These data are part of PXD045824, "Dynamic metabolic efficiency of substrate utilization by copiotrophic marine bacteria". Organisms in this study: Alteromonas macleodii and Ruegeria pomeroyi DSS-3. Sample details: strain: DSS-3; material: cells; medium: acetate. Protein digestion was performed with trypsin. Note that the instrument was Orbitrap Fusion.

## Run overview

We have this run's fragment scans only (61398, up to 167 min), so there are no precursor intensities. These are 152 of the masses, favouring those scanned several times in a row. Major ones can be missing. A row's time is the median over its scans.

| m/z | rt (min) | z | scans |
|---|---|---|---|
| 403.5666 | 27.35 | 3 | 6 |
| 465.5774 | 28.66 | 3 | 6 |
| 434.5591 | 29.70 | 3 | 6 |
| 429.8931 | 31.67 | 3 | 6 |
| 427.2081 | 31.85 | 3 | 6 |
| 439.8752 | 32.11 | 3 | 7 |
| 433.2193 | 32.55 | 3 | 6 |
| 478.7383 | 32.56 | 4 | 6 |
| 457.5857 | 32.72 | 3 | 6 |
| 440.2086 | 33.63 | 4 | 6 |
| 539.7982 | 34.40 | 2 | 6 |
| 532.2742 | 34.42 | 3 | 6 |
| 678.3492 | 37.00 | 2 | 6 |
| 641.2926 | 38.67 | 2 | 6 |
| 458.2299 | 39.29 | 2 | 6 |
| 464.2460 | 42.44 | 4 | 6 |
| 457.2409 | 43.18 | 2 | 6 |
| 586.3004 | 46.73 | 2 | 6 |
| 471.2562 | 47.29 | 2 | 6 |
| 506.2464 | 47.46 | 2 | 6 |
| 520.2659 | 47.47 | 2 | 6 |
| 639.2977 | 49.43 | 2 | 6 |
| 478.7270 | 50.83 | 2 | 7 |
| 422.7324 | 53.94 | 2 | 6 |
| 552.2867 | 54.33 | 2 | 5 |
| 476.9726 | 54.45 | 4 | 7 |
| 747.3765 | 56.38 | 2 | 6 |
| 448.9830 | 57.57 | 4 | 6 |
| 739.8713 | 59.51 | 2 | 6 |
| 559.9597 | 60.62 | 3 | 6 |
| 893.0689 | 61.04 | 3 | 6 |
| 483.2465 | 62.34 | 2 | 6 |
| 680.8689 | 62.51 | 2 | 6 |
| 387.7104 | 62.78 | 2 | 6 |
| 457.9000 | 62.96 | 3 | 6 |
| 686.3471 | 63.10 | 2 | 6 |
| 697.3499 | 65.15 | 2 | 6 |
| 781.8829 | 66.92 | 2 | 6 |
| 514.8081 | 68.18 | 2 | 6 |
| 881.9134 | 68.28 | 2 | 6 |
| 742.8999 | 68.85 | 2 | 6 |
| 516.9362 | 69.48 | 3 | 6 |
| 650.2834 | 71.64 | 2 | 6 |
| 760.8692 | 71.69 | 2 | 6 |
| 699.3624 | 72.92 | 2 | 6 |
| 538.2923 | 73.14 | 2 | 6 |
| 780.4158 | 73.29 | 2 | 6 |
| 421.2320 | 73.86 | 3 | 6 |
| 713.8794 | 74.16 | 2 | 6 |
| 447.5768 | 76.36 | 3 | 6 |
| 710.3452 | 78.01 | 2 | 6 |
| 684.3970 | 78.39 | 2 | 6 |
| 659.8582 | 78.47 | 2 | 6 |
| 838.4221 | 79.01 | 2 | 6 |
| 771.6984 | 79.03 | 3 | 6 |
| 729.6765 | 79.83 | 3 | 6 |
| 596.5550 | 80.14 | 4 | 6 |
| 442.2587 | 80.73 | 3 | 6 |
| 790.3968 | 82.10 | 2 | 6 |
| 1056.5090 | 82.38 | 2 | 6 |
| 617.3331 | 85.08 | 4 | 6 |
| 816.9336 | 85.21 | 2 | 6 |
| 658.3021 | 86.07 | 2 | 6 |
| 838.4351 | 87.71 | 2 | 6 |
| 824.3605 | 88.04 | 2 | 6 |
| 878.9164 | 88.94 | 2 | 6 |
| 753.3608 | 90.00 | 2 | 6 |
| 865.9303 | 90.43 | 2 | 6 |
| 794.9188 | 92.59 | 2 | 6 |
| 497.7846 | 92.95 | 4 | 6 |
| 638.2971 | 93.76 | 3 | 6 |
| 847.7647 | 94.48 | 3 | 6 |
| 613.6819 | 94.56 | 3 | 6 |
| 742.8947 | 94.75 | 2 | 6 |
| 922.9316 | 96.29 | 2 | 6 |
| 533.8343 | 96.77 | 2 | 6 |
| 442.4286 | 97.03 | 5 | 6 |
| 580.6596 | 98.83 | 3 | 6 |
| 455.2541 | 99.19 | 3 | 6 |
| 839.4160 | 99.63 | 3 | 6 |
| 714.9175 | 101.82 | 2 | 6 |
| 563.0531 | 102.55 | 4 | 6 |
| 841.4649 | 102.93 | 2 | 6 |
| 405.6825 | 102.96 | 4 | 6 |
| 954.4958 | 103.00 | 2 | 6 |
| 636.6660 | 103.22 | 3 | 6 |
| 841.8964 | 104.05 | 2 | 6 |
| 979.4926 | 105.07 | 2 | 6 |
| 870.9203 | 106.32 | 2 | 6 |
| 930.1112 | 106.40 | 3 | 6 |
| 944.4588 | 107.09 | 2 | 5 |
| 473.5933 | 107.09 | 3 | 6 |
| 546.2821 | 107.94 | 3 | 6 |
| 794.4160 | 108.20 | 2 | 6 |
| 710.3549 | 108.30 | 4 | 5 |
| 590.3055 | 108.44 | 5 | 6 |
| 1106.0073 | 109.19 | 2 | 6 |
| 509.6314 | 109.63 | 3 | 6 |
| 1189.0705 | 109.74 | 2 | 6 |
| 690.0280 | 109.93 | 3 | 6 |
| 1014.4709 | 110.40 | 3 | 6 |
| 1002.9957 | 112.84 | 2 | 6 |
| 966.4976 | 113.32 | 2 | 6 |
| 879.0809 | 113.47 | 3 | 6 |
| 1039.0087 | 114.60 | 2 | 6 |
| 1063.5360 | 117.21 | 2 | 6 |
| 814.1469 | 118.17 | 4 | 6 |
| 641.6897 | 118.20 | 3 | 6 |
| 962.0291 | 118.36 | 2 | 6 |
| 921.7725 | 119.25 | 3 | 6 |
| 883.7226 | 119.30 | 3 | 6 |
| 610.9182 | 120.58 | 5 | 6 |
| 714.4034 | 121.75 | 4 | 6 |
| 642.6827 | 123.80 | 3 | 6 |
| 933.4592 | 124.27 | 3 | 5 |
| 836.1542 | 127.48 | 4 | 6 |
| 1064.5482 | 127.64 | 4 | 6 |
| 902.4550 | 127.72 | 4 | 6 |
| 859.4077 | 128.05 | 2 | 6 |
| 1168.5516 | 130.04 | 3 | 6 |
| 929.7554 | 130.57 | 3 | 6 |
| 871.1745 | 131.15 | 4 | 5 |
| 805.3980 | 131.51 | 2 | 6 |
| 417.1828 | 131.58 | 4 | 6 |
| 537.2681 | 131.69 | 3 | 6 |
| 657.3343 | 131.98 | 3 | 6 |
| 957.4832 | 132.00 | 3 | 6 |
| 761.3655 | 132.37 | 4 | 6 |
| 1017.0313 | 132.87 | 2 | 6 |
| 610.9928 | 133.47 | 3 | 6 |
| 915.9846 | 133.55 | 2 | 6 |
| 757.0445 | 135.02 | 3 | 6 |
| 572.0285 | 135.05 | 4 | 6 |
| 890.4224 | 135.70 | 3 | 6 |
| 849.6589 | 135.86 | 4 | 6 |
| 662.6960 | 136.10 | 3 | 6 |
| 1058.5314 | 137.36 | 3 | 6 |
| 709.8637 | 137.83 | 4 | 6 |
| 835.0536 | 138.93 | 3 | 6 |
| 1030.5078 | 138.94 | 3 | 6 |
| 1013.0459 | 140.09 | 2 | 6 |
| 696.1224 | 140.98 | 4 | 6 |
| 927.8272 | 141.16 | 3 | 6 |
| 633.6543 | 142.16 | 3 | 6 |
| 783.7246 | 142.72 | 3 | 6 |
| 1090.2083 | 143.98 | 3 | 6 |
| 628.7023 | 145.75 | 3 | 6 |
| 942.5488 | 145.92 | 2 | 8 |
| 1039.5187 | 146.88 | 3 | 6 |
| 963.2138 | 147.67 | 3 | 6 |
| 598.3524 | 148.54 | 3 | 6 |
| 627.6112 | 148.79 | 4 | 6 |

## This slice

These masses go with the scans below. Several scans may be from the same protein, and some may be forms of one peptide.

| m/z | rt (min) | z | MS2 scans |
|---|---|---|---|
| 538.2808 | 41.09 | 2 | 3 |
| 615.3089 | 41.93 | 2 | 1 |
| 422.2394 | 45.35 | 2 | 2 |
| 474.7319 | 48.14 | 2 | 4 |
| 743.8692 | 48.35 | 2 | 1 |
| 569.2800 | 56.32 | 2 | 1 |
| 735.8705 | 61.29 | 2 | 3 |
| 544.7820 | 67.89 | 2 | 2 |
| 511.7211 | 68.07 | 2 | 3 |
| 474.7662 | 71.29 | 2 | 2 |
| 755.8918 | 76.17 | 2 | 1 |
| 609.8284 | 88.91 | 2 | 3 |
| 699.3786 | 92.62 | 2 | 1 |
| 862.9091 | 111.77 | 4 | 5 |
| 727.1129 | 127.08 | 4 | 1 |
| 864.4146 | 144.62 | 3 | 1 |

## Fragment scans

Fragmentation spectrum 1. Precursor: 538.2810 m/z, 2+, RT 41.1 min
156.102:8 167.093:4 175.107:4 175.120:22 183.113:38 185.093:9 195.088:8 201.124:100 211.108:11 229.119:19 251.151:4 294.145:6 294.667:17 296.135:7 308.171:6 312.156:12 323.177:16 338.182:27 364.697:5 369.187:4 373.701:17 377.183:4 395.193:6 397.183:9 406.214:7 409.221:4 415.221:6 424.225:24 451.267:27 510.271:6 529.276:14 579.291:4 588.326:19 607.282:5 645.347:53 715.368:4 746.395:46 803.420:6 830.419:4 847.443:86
Candidates, best first:
- EVTTGHIYR (0.99)
Assigned peaks: internal GH-CO 167.093; y1 175.120; internal GH 195.088; a2 201.124; b2-H2O 211.108; b2 229.119; internal HI 251.151; y4^2 294.667; internal TGH 296.135; internal GHI 308.171; b3-H2O 312.156; y5^2 323.177; y2 338.182; y6-H2O^2 364.697; y6^2 373.701; internal TTGH 397.183; internal TGHI 409.221; y7-H2O^2 415.221; y7^2 424.225; y3 451.267; precursor-H2O^2 529.276; y4 588.326; b6-H2O 607.282; y5 645.347; y6 746.395; y7-NH3 830.419; y7 847.443

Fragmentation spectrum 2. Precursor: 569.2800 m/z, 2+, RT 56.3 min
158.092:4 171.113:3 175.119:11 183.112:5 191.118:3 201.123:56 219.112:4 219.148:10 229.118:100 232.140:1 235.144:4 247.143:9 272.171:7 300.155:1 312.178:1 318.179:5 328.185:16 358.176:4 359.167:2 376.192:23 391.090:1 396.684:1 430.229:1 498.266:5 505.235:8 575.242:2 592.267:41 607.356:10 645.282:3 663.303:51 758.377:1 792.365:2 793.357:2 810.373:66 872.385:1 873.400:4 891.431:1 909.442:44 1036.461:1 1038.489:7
Candidates, best first:
- VEVFASEGSGR (0.99)
Assigned peaks: y1-NH3 158.092; y1 175.119; internal FA-CO 191.118; a2 201.123; internal FA 219.112; internal VF-CO 219.148; b2 229.118; y2 232.140; internal VF 247.143; internal VFA 318.179; b3 328.185; y4-NH3 359.167; y4 376.192; y8-H2O^2 396.684; y5 505.235; y6-NH3 575.242; y6 592.267; y7 663.303; y8-H2O 792.365; y8 810.373; y9-H2O 891.431; y9 909.442; y10 1038.489

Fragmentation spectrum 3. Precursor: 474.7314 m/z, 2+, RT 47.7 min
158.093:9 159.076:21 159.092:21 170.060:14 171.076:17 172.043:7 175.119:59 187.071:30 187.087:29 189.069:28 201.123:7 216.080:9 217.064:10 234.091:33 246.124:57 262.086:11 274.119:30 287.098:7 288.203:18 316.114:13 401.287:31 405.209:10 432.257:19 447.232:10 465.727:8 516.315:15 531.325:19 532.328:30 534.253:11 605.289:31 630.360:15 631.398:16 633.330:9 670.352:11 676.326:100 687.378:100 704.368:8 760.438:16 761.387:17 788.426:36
Candidates, best first:
- C(cam)TGNDLIR (0.99)
Assigned peaks: y1-NH3 158.093; y1 175.119; a2 234.091; b2 262.086; internal GND 287.098; y2 288.203; y3 401.287; precursor-H2O^2 465.727; y4 516.315; y5 630.360; y6-NH3 670.352; y6 687.378; y7 788.426
Likely interfering peptide: WGASVSGQR, 2+, precursor 474.24. Ions: y4 447.232; y6 633.330; y7 704.368; y8 761.387

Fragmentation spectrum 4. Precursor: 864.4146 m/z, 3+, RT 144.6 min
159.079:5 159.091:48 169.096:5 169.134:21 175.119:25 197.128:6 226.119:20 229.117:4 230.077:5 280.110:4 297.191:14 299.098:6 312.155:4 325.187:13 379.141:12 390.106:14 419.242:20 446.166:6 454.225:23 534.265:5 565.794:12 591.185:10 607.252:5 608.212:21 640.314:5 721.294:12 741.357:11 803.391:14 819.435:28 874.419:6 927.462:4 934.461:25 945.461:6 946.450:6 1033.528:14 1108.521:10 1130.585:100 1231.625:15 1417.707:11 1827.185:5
Candidates, best first:
- NDC(cam)FALPAGVEWTPVDTALDMLR (0.99)
Assigned peaks: Imm-W 159.091; internal PA 169.096; internal PV-CO 169.134; y1 175.119; internal PV 197.128; internal PAG 226.119; internal VE 229.117; b2 230.077; internal PVD 312.155; internal PAGV 325.187; internal C(cam)FA 379.141; b3 390.106; y3 419.242; internal PAGVE 454.225; y4 534.265; y10^2 565.794; b5-NH3 591.185; b5 608.212; b6 721.294; y7 819.435; y17-NH3^2 927.462; y8 934.461; y9 1033.528; y10 1130.585; y11 1231.625; y12 1417.707
Likely interfering peptide: RIDPVIEDVEDSLYAAGEAIEER, 3+, precursor 863.76. Ions: y7 803.391; y8 874.419; y9 945.461; y10 1108.521

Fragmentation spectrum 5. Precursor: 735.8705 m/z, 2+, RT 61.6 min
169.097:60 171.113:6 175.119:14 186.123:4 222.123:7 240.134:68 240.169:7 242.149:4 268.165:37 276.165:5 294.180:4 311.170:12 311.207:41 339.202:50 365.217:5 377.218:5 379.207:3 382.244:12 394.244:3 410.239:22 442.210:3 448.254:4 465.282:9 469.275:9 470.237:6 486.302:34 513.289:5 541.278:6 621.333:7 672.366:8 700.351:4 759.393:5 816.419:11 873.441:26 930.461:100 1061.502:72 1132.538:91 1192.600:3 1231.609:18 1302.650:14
Candidates, best first:
- APAVAMGGGSGEPITR (0.99)
Assigned peaks: b2 169.097; internal AV 171.113; y1 175.119; b3-H2O 222.123; b3 240.134; internal AVA 242.149; internal PAV 268.165; y2 276.165; a4 311.207; b4 339.202; a5 382.244; b5 410.239; y4-NH3 469.275; y4 486.302; b6 541.278; y6 672.366; y15^2 700.351; y7 759.393; y8 816.419; y9 873.441; y10 930.461; y11 1061.502; y12 1132.538; y13 1231.609; y14 1302.650

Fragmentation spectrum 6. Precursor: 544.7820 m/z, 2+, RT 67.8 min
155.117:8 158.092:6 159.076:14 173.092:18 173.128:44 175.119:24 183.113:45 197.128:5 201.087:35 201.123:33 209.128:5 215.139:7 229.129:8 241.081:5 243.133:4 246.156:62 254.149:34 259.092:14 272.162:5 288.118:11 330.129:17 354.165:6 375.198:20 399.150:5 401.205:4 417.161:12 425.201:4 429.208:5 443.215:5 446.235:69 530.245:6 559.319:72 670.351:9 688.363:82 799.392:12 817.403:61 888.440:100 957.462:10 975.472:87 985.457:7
Candidates, best first:
- LSAEEIAEAR (0.99)
Assigned peaks: y1-NH3 158.092; internal SA 159.076; internal AE-CO 173.092; a2 173.128; y1 175.119; b2-H2O 183.113; internal AE 201.087; b2 201.123; internal EI-CO 215.139; y2-NH3 229.129; internal EE-H2O 241.081; internal EI 243.133; y2 246.156; b3-H2O 254.149; internal EE 259.092; b3 272.162; internal SAE 288.118; internal AEE 330.129; y3 375.198; b4 401.205; internal SAEE 417.161; y4-NH3 429.208; internal AEEI 443.215; y4 446.235; b5 530.245; y5 559.319; y6-H2O 670.351; y6 688.363; y7-H2O 799.392; y7 817.403; y8 888.440; y9-H2O 957.462; y9 975.472

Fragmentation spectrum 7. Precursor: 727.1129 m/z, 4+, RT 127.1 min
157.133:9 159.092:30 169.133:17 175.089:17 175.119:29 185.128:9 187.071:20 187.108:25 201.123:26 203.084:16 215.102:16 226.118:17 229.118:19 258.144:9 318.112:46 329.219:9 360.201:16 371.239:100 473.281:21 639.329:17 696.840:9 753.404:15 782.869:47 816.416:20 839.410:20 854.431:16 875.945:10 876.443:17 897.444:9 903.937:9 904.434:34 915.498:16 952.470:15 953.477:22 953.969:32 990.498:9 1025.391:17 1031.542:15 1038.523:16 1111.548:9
Candidates, best first:
- VSGLSWAEGLVEIGDDAC(cam)HIRPGDPVR (0.90)
Assigned peaks: Imm-W 159.092; y1 175.119; internal EG 187.071; b2 187.108; internal LS 201.123; b3-H2O 226.118; internal VE 229.118; internal SGL 258.144; y3 371.239; y11^2 639.329; y12^2 696.840; y14^2 782.869; y15^2 839.410; y16^2 903.937; y17^2 953.477; y19^2 1038.523

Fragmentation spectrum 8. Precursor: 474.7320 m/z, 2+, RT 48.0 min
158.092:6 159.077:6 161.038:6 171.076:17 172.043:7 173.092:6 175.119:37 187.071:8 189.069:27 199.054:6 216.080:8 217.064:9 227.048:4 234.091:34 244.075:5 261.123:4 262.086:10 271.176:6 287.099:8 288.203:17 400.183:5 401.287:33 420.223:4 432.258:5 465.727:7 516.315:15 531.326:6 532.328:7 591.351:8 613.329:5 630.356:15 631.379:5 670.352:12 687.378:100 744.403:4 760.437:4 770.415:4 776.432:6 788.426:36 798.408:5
The same precursor as scan 3 and at about the same time. Recurring here: that scan's b2, y1, y2, y3, y4, y5, y6 and y7.
Candidates, best first:
- C(cam)TGNDLIR (0.99)
Assigned peaks: y1-NH3 158.092; internal TG 159.077; y1 175.119; a2 234.091; b2-H2O 244.075; b2 262.086; y2-NH3 271.176; internal GND 287.099; y2 288.203; internal GNDL 400.183; y3 401.287; precursor-H2O^2 465.727; y4 516.315; y5-NH3 613.329; y5 630.356; y6-NH3 670.352; y6 687.378; y7-H2O 770.415; y7 788.426

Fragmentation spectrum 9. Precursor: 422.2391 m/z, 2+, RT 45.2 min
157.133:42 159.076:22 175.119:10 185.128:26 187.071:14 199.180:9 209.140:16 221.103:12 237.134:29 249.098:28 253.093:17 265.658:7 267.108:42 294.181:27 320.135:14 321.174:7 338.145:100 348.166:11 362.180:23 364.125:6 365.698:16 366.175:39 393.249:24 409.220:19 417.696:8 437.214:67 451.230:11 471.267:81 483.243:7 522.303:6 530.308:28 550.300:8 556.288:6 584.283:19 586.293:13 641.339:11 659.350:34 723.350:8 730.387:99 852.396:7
Candidates, best first:
- IAEHVFK (0.99)
Assigned peaks: a2 157.133; b2 185.128; y4^2 265.658; y2 294.181; internal AEH-H2O 320.135; y5-H2O^2 321.174; internal AEH 338.145; internal EHV-H2O 348.166; y6^2 365.698; internal EHV 366.175; y3 393.249; internal AEHV 437.214; b4 451.230; a5 522.303; y4 530.308; b5 550.300; y5-H2O 641.339; y5 659.350; y6 730.387
Likely interfering peptide: GEILEHDPQAR, 3+, precursor 422.21. Ions: y1 175.119; b2 187.071; y4 471.267; y5 586.293; y6 723.350; y7 852.396

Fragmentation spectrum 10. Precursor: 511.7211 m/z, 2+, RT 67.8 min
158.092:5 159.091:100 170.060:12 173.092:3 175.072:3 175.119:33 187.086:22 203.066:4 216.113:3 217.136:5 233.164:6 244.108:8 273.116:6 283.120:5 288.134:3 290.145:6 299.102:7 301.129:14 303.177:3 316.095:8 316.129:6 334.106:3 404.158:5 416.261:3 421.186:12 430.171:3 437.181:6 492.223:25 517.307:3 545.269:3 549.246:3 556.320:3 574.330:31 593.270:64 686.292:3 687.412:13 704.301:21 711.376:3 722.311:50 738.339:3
Candidates, best first:
- GGWETAMDR (0.99)
Assigned peaks: y1-NH3 158.092; Imm-W 159.091; internal TA 173.092; y1 175.119; internal GW-CO 216.113; internal GW 244.108; y2-NH3 273.116; b3-H2O 283.120; y5-H2O^2 288.134; y2 290.145; b3 301.129; internal WE 316.129; y3-NH3 404.158; y3 421.186; b4 430.171; y4 492.223; y5 593.270; y6-H2O 704.301; y6 722.311
Likely interfering peptide: DSMIGTGLAR, 2+, precursor 510.76. Ions: b2 203.066; b3 334.106; y4 416.261; y5 517.307; y6 574.330; y7 687.412

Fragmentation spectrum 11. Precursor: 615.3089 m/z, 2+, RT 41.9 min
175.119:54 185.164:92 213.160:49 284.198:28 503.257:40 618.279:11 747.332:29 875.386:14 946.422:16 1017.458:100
Candidates, best first:
- IVAAQEDNVDR (0.99)
Assigned peaks: y1 175.119; a2 185.164; b2 213.160; b3 284.198; y4 503.257; y5 618.279; y6 747.332; y7 875.386; y8 946.422; y9 1017.458

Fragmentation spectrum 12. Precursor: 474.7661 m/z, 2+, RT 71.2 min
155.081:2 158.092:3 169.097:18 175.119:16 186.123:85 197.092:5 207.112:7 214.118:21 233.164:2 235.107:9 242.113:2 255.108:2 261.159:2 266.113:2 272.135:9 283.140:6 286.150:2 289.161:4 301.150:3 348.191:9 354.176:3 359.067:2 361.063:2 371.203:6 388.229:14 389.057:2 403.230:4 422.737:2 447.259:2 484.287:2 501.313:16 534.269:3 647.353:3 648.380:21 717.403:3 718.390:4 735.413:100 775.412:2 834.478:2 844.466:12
Candidates, best first:
- NVSFIVNR (0.99)
Assigned peaks: y1-NH3 158.092; y1 175.119; a2 186.123; b2-NH3 197.092; internal SF-CO 207.112; b2 214.118; internal FI-CO 233.164; internal SF 235.107; internal FI 261.159; y2-NH3 272.135; b3-H2O 283.140; y2 289.161; b3 301.150; internal SFI 348.191; y3-NH3 371.203; y3 388.229; internal VSFI 447.259; y4-NH3 484.287; y4 501.313; y5 648.380; y6-H2O 717.403; y6-NH3 718.390; y6 735.413; y7 834.478

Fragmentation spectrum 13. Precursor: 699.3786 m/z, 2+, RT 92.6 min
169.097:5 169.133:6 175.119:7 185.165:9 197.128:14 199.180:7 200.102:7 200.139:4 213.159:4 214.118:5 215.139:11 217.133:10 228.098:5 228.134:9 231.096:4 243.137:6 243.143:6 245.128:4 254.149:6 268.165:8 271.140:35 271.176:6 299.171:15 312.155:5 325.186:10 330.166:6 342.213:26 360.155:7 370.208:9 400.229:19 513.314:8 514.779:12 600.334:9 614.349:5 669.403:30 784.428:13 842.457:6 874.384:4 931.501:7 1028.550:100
Candidates, best first:
- AAAGVPFDGVLPAGR (0.99)
Assigned peaks: internal PA 169.097; internal VP-CO 169.133; y1 175.119; internal VL-CO 185.165; internal VP 197.128; internal AAG 200.102; internal VL 213.159; b3 214.118; internal PF-CO 217.133; internal AGV 228.134; a4 243.143; internal PF 245.128; internal GVP 254.149; b4 271.140; internal AAGV 299.171; internal AGVP 325.186; a5 342.213; internal PFD 360.155; b5 370.208; y4 400.229; y5 513.314; y10^2 514.779; y7 669.403; y8 784.428; y9 931.501; y10 1028.550

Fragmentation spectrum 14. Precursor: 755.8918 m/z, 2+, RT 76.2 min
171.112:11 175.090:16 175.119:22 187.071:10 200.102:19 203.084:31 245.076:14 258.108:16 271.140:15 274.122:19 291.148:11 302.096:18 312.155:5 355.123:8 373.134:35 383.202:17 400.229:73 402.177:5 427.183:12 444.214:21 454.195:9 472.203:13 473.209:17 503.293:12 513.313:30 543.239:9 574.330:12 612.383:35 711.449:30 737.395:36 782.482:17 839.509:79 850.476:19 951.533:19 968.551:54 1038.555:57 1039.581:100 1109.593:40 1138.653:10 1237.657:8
Candidates, best first:
- AGEDVAEGAVVLPAGR (0.90)
Assigned peaks: internal VA 171.112; y1 175.119; internal GE 187.071; internal ED 245.076; b3 258.108; internal GED 302.096; b4-H2O 355.123; b4 373.134; y4-NH3 383.202; y4 400.229; b5-H2O 454.195; b5 472.203; y5 513.313; b6 543.239; y6 612.383; y7 711.449; y8 782.482; y9 839.509; y10-NH3 951.533; y10 968.551; y11 1039.581; y12 1138.653

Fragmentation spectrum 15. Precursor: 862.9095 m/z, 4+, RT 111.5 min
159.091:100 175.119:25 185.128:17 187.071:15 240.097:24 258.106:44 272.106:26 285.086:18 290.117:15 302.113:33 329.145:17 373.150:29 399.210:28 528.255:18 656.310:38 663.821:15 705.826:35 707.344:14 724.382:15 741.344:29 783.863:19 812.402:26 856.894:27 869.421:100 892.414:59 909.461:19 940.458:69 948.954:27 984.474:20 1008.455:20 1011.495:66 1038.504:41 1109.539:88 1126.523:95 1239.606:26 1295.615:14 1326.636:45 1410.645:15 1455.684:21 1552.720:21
Candidates, best first:
- ASMIALHGQEAWDAALAEQESIDAAGGVQESHR (0.99)
Assigned peaks: Imm-W 159.091; y1 175.119; internal IA 185.128; internal DA 187.071; internal QE-H2O 240.097; internal QE 258.106; b3-H2O 272.106; b3 290.117; internal WD 302.113; internal QEA 329.145; internal AWD 373.150; y3 399.210; y4 528.255; y5 656.310; y13^2 663.821; b13^2 705.826; b7 724.382; b14^2 741.344; y15-NH3^2 783.863; y7 812.402; y16^2 856.894; y8 869.421; y17^2 892.414; b9 909.461; y9 940.458; y18^2 948.954; y19^2 984.474; y10 1011.495; b10 1038.504; b11 1109.539; y11 1126.523; y12 1239.606; b12 1295.615; y13 1326.636; b13 1410.645; y14 1455.684; b15 1552.720

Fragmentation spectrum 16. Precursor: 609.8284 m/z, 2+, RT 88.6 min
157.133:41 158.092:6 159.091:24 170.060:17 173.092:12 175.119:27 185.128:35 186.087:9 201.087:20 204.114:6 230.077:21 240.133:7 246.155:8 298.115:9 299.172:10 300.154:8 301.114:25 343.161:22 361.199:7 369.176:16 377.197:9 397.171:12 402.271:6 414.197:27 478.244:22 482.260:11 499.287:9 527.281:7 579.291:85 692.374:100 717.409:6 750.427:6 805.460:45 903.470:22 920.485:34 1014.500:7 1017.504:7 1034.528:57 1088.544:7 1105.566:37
Candidates, best first:
- IANDLLTTMAR (0.99)
Assigned peaks: a2 157.133; y1-NH3 158.092; y1 175.119; b2 185.128; internal AN 186.087; internal ND 230.077; y2 246.155; b3 299.172; internal AND 301.114; internal NDL 343.161; y3 377.197; b4-NH3 397.171; b4 414.197; y4 478.244; a5 499.287; b5 527.281; y5 579.291; y6 692.374; y7 805.460; y8 920.485; y9-NH3 1017.504; y9 1034.528; y10-NH3 1088.544; y10 1105.566

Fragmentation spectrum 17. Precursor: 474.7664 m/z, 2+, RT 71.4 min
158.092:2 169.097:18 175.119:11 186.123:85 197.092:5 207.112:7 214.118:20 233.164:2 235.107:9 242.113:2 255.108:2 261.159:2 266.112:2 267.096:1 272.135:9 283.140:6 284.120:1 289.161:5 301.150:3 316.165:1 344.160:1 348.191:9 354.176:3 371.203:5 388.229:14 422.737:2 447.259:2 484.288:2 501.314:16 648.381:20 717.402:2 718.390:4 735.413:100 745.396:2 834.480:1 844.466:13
The same precursor as scan 12 and at about the same time. The peaks in common include scan 12's b3, y1, y2, y3, y4, y5, y6 and y7.
Candidates, best first:
- NVSFIVNR (0.99)
Assigned peaks: y1-NH3 158.092; y1 175.119; a2 186.123; b2-NH3 197.092; internal SF-CO 207.112; b2 214.118; internal FI-CO 233.164; internal SF 235.107; internal FI 261.159; y2-NH3 272.135; b3-H2O 283.140; y2 289.161; b3 301.150; internal SFI 348.191; y3-NH3 371.203; y3 388.229; internal VSFI 447.259; y4-NH3 484.288; y4 501.314; y5 648.381; y6-H2O 717.402; y6-NH3 718.390; y6 735.413; y7 834.480

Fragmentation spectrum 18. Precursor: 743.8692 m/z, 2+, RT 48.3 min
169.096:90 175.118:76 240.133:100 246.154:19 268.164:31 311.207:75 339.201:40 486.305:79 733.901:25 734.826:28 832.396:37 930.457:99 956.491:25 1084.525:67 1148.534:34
Relative to scan 5, the neutral mass is about 16.00 Da heavier. The peaks in common include that scan's b2, b3, b4, y1, y4 and y10. Moved by the same mass: scan 5's y12 to 1148.534.
Candidates, best first:
- APAVAM(ox)GGGSGEPITR (0.90)
Assigned peaks: b2 169.096; y1 175.118; b3 240.133; internal PAV 268.164; a4 311.207; b4 339.201; y4 486.305; y10 930.457; y12 1148.534

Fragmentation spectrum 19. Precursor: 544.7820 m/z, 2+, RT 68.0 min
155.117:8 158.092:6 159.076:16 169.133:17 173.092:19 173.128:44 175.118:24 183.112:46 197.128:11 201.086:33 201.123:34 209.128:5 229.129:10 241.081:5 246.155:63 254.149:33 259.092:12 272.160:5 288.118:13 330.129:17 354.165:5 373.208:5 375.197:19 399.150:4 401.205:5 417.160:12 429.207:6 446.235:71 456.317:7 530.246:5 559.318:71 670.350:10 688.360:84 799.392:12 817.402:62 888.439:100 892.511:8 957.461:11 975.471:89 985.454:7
The same precursor as scan 6 and at about the same time. The peaks in common include that scan's y2, y3, y4, y5, y6, y7, y8 and y9.
Candidates, best first:
- LSAEEIAEAR (0.99)
Assigned peaks: y1-NH3 158.092; internal SA 159.076; internal AE-CO 173.092; a2 173.128; y1 175.118; b2-H2O 183.112; internal AE 201.086; b2 201.123; y2-NH3 229.129; internal EE-H2O 241.081; y2 246.155; b3-H2O 254.149; internal EE 259.092; b3 272.160; internal SAE 288.118; internal AEE 330.129; a4 373.208; y3 375.197; b4 401.205; internal SAEE 417.160; y4-NH3 429.207; y4 446.235; b5 530.246; y5 559.318; y6-H2O 670.350; y6 688.360; y7-H2O 799.392; y7 817.402; y8 888.439; y9-H2O 957.461; y9 975.471

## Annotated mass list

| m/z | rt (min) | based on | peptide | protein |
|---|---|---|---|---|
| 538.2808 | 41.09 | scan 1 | EVTTGHIYR | TRAP transporter, DctM subunit, putative (Q5LQC1) |
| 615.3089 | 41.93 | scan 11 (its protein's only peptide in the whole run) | IVAAQEDNVDR | Flagellin (Q5LMV3) (rests on one peptide) |
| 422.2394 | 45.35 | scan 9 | IAEHVFK | TRAP transporter, DctM subunit, putative (Q5LQC1) |
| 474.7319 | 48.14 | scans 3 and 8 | C(cam)TGNDLIR | TRAP transporter, DctM subunit, putative (Q5LQC1) |
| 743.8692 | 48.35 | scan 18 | APAVAM(ox)GGGSGEPITR | TRAP transporter, DctM subunit, putative (Q5LQC1) |
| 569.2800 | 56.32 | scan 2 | VEVFASEGSGR | moeA |
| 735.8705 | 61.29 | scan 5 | APAVAMGGGSGEPITR | TRAP transporter, DctM subunit, putative (Q5LQC1) |
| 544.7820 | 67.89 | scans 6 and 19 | LSAEEIAEAR | TRAP transporter, DctM subunit, putative (Q5LQC1) |
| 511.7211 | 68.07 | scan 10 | GGWETAMDR | TRAP transporter, DctM subunit, putative (Q5LQC1) |
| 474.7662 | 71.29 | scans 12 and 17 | NVSFIVNR | TRAP transporter, DctM subunit, putative (Q5LQC1) |
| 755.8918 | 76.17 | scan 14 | AGEDVAEGAVVLPAGR | moeA |
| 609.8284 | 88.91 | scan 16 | IANDLLTTMAR | TRAP transporter, DctM subunit, putative (Q5LQC1) |
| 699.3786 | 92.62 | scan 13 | AAAGVPFDGVLPAGR | moeA |
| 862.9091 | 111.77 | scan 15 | ASMIALHGQEAWDAALAEQESIDAAGGVQESHR | TRAP transporter, DctM subunit, putative (Q5LQC1) |
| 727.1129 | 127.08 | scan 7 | VSGLSWAEGLVEIGDDAC(cam)HIRPGDPVR | moeA |
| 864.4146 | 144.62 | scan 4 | NDC(cam)FALPAGVEWTPVDTALDMLR | moeA |

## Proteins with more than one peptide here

- Scans 1, 3, 5, 6, 8, 9, 10, 12, 15, 16, 17, 18 and 19: 9 peptides of TRAP transporter, DctM subunit, putative (SPO2571, Q5LQC1). These scans cover residues 89-112, 144-154, 298-313, 369-411, 500-507 and 744-752 of its 784 residues.
- Scans 2, 4, 7, 13 and 14: 5 peptides of Molybdopterin molybdenumtransferase (moeA, Q5LX88). These scans cover residues 11-33, 96-110, 155-170 and 373-410 of its 419 residues.